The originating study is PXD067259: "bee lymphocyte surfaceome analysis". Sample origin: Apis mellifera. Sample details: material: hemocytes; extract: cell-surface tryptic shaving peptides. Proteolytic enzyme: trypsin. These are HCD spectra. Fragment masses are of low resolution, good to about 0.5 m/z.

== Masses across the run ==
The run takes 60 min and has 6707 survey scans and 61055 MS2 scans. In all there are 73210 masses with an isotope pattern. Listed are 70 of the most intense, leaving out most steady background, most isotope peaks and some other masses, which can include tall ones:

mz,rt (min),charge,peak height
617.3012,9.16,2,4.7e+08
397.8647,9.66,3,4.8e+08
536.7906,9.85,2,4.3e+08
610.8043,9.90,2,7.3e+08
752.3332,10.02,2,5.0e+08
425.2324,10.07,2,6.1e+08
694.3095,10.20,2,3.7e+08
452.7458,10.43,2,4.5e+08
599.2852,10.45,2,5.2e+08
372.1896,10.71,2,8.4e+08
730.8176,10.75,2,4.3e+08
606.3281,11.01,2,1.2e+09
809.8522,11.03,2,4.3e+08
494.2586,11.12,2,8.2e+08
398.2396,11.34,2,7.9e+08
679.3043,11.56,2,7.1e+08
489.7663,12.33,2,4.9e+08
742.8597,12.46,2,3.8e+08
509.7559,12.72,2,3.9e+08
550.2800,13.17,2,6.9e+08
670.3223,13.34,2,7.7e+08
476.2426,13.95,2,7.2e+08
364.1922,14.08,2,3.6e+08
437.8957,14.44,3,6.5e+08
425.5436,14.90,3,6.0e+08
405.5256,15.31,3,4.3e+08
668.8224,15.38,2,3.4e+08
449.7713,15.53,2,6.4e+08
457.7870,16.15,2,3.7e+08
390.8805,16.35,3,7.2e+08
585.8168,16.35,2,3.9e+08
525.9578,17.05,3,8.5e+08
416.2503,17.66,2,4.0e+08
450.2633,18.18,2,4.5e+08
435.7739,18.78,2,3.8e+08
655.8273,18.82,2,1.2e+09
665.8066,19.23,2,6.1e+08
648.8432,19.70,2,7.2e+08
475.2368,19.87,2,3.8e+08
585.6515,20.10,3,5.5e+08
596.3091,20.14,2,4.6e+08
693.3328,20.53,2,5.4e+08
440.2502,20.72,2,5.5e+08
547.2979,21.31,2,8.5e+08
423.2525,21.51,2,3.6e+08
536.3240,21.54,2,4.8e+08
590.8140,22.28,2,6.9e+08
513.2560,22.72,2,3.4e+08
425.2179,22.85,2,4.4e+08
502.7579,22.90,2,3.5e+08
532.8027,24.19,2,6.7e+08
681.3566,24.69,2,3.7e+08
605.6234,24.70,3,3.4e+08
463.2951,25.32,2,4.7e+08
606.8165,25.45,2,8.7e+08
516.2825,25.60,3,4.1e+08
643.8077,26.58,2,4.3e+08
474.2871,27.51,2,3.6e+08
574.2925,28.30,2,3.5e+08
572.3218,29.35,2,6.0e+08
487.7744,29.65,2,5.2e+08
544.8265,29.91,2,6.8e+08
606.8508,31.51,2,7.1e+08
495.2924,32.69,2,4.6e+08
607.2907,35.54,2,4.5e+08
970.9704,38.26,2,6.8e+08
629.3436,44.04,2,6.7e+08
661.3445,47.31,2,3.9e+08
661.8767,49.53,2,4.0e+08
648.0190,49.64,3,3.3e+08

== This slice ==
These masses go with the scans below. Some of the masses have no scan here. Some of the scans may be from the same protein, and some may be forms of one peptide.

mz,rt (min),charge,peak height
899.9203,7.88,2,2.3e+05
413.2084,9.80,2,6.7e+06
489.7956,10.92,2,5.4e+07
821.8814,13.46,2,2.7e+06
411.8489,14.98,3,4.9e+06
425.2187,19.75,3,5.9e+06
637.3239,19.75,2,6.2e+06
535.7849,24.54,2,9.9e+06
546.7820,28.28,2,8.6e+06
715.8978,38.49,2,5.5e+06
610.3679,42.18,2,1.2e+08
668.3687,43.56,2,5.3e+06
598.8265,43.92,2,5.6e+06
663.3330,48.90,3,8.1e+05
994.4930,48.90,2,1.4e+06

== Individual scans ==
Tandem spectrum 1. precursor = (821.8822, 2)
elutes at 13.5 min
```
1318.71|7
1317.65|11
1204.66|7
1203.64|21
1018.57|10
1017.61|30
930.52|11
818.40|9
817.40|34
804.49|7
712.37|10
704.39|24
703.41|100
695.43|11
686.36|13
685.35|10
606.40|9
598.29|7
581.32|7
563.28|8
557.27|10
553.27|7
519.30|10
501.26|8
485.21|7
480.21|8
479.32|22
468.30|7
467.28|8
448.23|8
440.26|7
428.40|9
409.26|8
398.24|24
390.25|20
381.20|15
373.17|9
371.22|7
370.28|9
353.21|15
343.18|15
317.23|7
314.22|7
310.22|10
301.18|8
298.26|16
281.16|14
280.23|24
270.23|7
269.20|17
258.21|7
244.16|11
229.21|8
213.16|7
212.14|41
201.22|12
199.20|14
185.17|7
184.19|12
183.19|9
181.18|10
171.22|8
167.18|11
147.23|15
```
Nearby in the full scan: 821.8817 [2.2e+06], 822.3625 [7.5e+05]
Marked peaks:
- y1, 147.23
- y3, 390.25
- y4, 519.30
- y5, 606.40
- y6, 703.41
- y7, 817.40
- y7++, 409.26
- y8, 930.52
- y9, 1017.61
- y11, 1203.64
- y12, 1317.65
- b2, 229.21
- b4, 440.26
- y2-H2O, 258.21
- y3-NH3, 373.17
- y4-H2O, 501.26
- y6-NH3, 686.36
- b5-H2O, 479.32
- b7-H2O, 695.43
- a2, 201.22
- a3, 298.26
- a6, 598.29
- y6-H2O or a7, 685.35
- y6 iso1, 704.39
- y7 iso1, 818.40
- y9 iso1, 1018.57
- y11 iso1, 1204.66
- y12 iso1, 1318.71
Best candidate: LDPNGESLNPSENEK, probability 99%
Protein: 39S ribosomal protein L41, mitochondrial (724790, A0A7M7G7L5)

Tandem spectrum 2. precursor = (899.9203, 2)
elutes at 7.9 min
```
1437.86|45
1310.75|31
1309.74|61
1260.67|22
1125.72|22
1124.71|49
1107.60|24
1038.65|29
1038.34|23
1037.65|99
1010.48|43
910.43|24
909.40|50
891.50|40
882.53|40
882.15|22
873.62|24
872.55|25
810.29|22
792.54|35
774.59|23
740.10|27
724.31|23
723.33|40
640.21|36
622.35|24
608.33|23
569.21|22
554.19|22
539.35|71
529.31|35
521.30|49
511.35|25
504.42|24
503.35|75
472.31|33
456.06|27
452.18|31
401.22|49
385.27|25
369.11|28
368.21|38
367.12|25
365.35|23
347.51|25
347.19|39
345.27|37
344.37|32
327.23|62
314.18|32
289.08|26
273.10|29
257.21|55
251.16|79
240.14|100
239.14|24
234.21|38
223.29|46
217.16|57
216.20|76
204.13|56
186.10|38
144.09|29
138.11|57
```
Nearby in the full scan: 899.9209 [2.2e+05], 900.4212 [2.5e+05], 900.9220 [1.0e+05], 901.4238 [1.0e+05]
Marked peaks: nothing assigned
Best candidate: no reliable match

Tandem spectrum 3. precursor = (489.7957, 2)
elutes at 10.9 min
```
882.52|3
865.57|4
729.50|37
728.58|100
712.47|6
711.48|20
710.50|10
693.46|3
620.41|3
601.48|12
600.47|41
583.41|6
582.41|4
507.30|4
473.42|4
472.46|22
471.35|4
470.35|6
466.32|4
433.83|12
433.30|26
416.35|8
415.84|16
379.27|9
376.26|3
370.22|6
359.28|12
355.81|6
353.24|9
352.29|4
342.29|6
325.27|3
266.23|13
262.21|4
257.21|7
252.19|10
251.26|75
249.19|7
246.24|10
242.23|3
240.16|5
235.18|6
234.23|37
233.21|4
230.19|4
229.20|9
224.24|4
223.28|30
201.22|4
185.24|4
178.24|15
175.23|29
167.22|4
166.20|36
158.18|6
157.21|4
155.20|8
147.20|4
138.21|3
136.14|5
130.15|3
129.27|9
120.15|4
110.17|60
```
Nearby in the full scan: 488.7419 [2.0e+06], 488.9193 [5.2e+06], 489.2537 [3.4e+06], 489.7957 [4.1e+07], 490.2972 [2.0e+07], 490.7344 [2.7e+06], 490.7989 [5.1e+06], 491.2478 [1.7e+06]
Marked peaks:
- y1, 175.23
- y2, 246.24
- y3, 359.28
- y4, 416.35
- y7, 728.58
- y8, 865.57
- y8++, 433.30
- b2, 251.26
- b6, 620.41
- y1-H2O, 157.21
- y1-NH3, 158.18
- y2-NH3, 229.20
- y3-NH3, 342.29
- y7-H2O, 710.50
- y7-NH3, 711.48
- b2-H2O, 233.21
- a2, 223.28
- imm. H, 110.17
- y7-NH3 iso1, 712.47
- y7 iso1, 729.50
Best candidate: LHLAQGLAR, probability 99%
Protein: Exportin-2 (411865, A0A7M7R5K2)

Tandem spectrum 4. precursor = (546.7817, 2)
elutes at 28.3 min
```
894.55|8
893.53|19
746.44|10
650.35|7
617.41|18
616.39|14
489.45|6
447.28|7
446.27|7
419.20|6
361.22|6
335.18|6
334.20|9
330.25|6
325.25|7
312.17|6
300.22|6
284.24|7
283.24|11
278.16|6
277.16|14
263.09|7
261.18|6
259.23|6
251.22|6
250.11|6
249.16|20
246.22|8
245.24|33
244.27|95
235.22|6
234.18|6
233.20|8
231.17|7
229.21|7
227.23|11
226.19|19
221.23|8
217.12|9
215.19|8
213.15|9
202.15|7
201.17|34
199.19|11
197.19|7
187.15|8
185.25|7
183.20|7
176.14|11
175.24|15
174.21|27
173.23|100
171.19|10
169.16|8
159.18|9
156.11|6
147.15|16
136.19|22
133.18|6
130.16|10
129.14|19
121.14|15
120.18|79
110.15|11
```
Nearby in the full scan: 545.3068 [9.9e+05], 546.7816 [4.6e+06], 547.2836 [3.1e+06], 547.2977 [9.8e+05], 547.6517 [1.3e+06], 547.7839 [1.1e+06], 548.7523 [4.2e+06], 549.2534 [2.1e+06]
Marked peaks:
- y1, 147.15
- y2, 244.27
- y4, 446.27
- y6, 616.39
- b2, 201.17
- y1-H2O, 129.14
- y2-H2O, 226.19
- b2-H2O, 183.20
- b3-H2O, 330.25
- a2, 173.23
- imm. F, 120.18
Best candidate: SLFEGLSDPK, probability 99%
Protein: leucine--tRNA ligase (LOC552532, A0A7M7M194)

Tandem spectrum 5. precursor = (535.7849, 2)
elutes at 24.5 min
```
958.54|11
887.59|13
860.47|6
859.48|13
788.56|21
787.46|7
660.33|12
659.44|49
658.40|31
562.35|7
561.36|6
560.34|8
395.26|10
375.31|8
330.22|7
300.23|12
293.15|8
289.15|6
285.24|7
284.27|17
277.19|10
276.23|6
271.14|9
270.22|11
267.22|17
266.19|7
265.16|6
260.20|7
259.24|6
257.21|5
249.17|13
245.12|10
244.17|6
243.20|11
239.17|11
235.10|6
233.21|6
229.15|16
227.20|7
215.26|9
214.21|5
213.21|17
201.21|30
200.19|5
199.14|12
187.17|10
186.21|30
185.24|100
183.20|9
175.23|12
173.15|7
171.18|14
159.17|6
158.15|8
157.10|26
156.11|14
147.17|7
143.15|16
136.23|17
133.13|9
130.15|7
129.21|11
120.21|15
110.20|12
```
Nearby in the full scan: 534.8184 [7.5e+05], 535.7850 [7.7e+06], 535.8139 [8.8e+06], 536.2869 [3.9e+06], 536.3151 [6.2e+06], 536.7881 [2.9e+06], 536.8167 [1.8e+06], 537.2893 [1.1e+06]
Marked peaks:
- y1, 156.11
- y2, 284.27
- b2, 213.21
- b3, 270.22
- b6, 659.44
- b7, 787.46
- y2-H2O, 266.19
- y2-NH3, 267.22
- y3-NH3, 395.26
- a2, 185.24
- imm. H, 110.20
- imm. F, 120.21
- b6 iso1, 660.33
Best candidate: IVGIEFQQH, probability 95%
Protein: leucine--tRNA ligase (LOC552532, A0A7M7M194)

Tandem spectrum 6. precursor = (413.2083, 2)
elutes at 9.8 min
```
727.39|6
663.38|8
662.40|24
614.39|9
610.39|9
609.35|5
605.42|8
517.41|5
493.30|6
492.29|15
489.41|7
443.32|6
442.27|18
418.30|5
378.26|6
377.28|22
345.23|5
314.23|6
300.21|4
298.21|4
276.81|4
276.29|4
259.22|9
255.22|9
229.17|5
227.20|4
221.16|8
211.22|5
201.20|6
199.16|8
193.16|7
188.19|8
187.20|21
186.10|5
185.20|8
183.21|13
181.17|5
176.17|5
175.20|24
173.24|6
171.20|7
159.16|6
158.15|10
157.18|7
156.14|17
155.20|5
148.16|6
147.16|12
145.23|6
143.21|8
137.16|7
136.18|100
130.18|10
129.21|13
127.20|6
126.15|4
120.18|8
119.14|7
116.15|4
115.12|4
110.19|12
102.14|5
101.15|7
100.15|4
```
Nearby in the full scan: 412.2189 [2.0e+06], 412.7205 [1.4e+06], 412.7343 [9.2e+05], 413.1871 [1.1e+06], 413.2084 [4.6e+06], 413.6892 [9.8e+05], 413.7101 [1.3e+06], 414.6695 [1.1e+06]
Marked peaks:
- y1, 175.20
- y2, 276.29
- y3, 377.28
- y4, 492.29
- y5, 605.42
- y6, 662.40
- b2, 221.16
- y1-NH3, 158.15
- y2-NH3, 259.22
- a2, 193.16
- y3 iso1, 378.26
- y4 iso1, 493.30
- y6 iso1, 663.38
Best candidate: YGIDTTR, probability 98%
Protein: leucine--tRNA ligase (LOC552532, A0A7M7M194)

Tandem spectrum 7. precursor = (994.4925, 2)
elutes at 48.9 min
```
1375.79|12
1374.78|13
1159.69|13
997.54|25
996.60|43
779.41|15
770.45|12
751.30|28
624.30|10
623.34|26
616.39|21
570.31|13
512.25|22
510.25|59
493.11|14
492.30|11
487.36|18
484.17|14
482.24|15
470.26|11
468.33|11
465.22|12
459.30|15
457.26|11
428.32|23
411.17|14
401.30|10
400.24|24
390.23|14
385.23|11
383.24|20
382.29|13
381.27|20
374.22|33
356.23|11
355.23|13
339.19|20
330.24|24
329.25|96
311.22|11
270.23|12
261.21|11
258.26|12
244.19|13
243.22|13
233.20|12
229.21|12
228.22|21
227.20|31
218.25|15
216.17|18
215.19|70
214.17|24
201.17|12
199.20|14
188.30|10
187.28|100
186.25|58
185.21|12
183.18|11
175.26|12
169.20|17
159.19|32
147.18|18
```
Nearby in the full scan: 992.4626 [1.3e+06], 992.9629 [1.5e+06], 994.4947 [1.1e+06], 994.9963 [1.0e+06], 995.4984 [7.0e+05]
Marked peaks:
- y1, 147.18
- y2, 218.25
- y3, 381.27
- y4, 510.25
- y5, 623.34
- y6, 770.45
- y8, 996.60
- y9, 1159.69
- y11, 1374.78
- b2, 215.19
- b3, 329.25
- b4, 428.32
- y2-NH3, 201.17
- y4-H2O, 492.30
- b3-H2O, 311.22
- a2, 187.28
- a4, 400.24
- imm. W, 159.19
- y5 iso1, 624.30
- y8 iso1, 997.54
- y11 iso1, 1375.79
Best candidate: TINVWTNYPEFIEYAK, probability 99%
Protein: leucine--tRNA ligase (LOC552532, A0A7M7M194)

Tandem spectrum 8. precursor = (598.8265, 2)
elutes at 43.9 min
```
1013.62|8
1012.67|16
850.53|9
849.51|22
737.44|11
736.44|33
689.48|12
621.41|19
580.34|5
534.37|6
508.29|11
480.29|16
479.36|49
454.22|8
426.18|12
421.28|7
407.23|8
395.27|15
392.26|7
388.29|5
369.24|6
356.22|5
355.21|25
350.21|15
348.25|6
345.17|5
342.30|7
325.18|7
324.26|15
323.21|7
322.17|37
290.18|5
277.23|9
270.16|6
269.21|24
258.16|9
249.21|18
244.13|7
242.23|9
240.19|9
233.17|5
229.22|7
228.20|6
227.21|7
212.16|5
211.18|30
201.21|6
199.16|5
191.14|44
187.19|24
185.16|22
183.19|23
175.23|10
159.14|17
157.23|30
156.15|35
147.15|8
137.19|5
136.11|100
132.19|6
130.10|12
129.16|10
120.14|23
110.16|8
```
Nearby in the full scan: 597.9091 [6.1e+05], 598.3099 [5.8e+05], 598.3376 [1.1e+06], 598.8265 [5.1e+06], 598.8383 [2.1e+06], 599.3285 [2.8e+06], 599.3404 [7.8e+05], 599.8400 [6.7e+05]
Marked peaks:
- y1, 156.15
- y2, 269.21
- y4, 479.36
- y6, 689.48
- y6++, 345.17
- b2, 350.21
- b3, 407.23
- b4, 508.29
- a2, 322.17
- imm. H, 110.16
- imm. W, 159.14
Best candidate: YWGTPIPIIH, probability 99%
Protein: leucine--tRNA ligase (LOC552532, A0A7M7M194)

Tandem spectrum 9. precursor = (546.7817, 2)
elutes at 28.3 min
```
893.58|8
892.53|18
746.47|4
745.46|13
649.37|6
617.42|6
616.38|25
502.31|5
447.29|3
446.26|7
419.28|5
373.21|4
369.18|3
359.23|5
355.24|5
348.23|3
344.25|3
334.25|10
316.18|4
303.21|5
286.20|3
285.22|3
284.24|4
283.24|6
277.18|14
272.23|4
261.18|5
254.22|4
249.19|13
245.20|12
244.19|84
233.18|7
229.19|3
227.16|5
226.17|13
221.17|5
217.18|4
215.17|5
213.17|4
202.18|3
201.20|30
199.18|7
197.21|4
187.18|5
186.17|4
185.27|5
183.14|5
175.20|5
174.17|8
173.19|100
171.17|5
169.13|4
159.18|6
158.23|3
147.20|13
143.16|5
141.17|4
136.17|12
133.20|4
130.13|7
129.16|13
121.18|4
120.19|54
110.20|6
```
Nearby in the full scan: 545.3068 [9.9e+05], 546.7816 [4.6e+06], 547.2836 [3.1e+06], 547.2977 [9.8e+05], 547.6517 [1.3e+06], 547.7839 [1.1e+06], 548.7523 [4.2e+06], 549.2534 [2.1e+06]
The same precursor as scan 4 and at about the same time. Shared peaks include that scan's b2, y1, y2, y4 and y6.
Marked peaks:
- y1, 147.20
- y2, 244.19
- y3, 359.23
- y4, 446.26
- y6, 616.38
- y7, 745.46
- y7++, 373.21
- y8, 892.53
- b2, 201.20
- b3, 348.23
- y1-H2O, 129.16
- y2-H2O, 226.17
- b2-H2O, 183.14
- a2, 173.19
- imm. F, 120.19
- y6 iso1, 617.42
- y7 iso1, 746.47
- y8 iso1, 893.58
Best candidate: SLFEGLSDPK, probability 99%
Protein: leucine--tRNA ligase (LOC552532, A0A7M7M194)

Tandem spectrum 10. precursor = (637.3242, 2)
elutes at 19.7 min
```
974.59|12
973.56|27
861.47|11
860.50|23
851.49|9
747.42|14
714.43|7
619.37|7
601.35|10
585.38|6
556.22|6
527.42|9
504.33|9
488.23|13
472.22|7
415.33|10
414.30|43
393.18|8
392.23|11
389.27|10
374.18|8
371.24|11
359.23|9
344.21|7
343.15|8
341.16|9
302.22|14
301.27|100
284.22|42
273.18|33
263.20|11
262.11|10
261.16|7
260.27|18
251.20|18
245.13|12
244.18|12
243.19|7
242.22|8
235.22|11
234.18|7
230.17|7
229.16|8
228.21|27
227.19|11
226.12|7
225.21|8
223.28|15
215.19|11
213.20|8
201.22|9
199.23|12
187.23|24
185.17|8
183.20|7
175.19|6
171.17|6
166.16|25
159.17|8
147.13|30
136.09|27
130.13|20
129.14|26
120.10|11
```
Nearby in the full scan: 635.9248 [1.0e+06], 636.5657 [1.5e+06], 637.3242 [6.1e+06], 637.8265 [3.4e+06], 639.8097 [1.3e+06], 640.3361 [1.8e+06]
Marked peaks:
- y1, 147.13
- y2, 260.27
- y3, 389.27
- y4, 504.33
- y6, 747.42
- y7, 860.50
- y8, 973.56
- b2, 301.27
- b3, 414.30
- b4, 527.42
- y1-H2O, 129.14
- y2-H2O, 242.22
- y3-H2O, 371.24
- a2, 273.18
- b3 iso1, 415.33
- y7 iso1, 861.47
- y8 iso1, 974.59
Best candidate: YHLINEDEIK, probability 99%
Protein: leucine--tRNA ligase (LOC552532, A0A7M7M194)

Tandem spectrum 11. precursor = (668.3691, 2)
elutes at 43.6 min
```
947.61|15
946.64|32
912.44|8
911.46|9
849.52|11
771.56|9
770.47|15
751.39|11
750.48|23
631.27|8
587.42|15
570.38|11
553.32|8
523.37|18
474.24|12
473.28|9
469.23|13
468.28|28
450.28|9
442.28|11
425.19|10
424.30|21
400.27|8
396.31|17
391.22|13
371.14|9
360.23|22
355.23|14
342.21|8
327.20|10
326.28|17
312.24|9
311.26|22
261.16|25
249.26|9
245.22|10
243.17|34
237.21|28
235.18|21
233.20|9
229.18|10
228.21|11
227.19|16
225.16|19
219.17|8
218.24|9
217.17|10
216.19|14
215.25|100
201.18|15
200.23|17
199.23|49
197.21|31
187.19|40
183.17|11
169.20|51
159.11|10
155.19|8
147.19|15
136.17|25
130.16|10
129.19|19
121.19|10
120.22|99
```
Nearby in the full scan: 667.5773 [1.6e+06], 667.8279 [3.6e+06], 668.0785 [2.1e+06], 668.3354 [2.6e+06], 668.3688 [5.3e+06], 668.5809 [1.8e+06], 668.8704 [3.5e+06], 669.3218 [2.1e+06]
Marked peaks:
- y1, 147.19
- y3, 261.16
- y4, 360.23
- y5, 523.37
- y7, 750.48
- y8, 849.52
- y9, 946.64
- b2, 243.17
- y1-H2O, 129.19
- y2-NH3, 187.19
- y4-H2O, 342.21
- b2-H2O, 225.16
- a2, 215.25
- imm. F, 120.22
- imm. Y, 136.17
- y7 iso1, 751.39
- y9 iso1, 947.61
Best candidate: EIFPVNLYVGGK, probability 99%
Protein: leucine--tRNA ligase (LOC552532, A0A7M7M194)

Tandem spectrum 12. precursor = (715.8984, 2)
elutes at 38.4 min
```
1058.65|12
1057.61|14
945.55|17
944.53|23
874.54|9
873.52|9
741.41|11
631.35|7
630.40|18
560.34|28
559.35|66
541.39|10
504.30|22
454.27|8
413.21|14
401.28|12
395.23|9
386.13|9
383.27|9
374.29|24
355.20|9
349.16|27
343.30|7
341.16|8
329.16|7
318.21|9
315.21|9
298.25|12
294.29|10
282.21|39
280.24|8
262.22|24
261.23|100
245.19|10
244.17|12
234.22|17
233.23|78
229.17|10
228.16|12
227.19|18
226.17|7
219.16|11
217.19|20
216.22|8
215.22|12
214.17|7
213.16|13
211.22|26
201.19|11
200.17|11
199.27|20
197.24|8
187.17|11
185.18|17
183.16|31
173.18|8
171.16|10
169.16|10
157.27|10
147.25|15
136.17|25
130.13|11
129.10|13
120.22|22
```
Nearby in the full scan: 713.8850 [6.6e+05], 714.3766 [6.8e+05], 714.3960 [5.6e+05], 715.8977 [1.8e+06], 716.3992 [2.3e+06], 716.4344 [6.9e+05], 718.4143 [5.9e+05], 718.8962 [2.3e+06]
Marked peaks:
- y1, 147.25
- y2, 262.22
- y3, 349.16
- y5, 559.35
- y6, 630.40
- y8, 873.52
- y9, 944.53
- y10, 1057.61
- b2, 261.23
- b3, 374.29
- y1-H2O, 129.10
- y7-NH3, 741.41
- a2, 233.23
- y2-H2O or b2-NH3, 244.17
- y5-H2O or b5-NH3, 541.39
- imm. F, 120.22
- y5 iso1, 560.34
- y6 iso1, 631.35
- y9 iso1, 945.55
Best candidate: LFILADQAPISDK, probability 99%
Protein: leucine--tRNA ligase (LOC552532, A0A7M7M194)

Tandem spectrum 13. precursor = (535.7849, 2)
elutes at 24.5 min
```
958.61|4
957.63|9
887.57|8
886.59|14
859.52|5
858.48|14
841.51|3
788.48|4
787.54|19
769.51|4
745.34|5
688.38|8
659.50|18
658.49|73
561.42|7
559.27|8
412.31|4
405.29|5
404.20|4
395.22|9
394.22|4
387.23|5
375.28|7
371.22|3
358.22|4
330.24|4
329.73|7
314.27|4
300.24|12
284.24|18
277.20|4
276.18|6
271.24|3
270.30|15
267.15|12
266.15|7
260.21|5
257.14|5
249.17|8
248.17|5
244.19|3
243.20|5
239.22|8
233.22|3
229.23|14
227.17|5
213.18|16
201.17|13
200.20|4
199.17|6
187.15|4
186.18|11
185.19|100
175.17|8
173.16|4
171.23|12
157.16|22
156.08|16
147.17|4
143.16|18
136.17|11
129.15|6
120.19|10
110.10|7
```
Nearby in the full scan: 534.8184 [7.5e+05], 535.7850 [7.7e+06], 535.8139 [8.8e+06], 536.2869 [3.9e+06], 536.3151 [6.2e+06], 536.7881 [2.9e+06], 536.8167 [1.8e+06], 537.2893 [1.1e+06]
The same precursor as scan 5 and at about the same time. Shared peaks include scan 5's b2, b3, b6, b7, y1 and y2.
Marked peaks:
- y1, 156.08
- y2, 284.24
- y3, 412.31
- y4, 559.27
- y5, 688.38
- y7, 858.48
- y8, 957.63
- b2, 213.18
- b3, 270.30
- b6, 659.50
- b7, 787.54
- y2-H2O, 266.15
- y2-NH3, 267.15
- y3-NH3, 395.22
- y7-NH3, 841.51
- b7-H2O, 769.51
- a2, 185.19
- imm. H, 110.10
- imm. F, 120.19
- b7 iso1, 788.48
- y7 iso1, 859.52
- y8 iso1, 958.61
Best candidate: IVGIEFQQH, probability 99%
Protein: leucine--tRNA ligase (LOC552532, A0A7M7M194)

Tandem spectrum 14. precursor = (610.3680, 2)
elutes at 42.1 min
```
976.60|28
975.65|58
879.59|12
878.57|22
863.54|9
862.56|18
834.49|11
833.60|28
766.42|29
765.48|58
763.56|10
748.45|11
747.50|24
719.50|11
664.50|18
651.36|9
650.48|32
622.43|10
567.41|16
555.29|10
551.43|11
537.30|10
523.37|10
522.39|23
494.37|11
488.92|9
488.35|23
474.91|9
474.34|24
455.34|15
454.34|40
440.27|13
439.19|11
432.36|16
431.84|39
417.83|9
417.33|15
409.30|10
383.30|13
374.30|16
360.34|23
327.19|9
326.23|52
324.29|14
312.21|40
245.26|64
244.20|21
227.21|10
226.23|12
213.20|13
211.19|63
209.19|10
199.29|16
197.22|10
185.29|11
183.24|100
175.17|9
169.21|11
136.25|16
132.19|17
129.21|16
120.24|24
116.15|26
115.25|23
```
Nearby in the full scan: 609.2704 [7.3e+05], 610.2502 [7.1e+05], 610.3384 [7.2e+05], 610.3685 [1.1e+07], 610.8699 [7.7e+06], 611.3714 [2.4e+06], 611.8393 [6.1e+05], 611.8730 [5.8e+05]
Marked peaks: nothing assigned
Best candidate: unknown

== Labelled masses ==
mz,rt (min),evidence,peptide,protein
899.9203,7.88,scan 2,not assigned,-
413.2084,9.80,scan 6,YGIDTTR,leucine--tRNA ligase (A0A7M7M194)
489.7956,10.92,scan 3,LHLAQGLAR,Exportin-2 (A0A7M7R5K2)
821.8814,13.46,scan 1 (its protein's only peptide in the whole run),LDPNGESLNPSENEK,"39S ribosomal protein L41, mitochondrial (A0A7M7G7L5) (rests on one peptide)"
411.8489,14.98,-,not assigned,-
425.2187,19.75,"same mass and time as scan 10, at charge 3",YHLINEDEIK,leucine--tRNA ligase (A0A7M7M194)
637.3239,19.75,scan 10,YHLINEDEIK,leucine--tRNA ligase (A0A7M7M194)
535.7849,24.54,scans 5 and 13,IVGIEFQQH,leucine--tRNA ligase (A0A7M7M194)
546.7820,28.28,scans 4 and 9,SLFEGLSDPK,leucine--tRNA ligase (A0A7M7M194)
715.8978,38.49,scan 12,LFILADQAPISDK,leucine--tRNA ligase (A0A7M7M194)
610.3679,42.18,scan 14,not assigned,-
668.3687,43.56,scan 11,EIFPVNLYVGGK,leucine--tRNA ligase (A0A7M7M194)
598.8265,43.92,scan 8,YWGTPIPIIH,leucine--tRNA ligase (A0A7M7M194)
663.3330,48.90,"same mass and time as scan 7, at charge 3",TINVWTNYPEFIEYAK,leucine--tRNA ligase (A0A7M7M194)
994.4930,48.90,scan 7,TINVWTNYPEFIEYAK,leucine--tRNA ligase (A0A7M7M194)

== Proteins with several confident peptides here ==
- Scans 4, 5, 6, 7, 8, 9, 10, 11, 12 and 13: 8 peptides of leucine--tRNA ligase (LOC552532, A0A7M7M194). These scans cover residues 163-172, 209-224, 296-304, 341-350, 435-446, 543-562 and 694-703 of its 798 residues.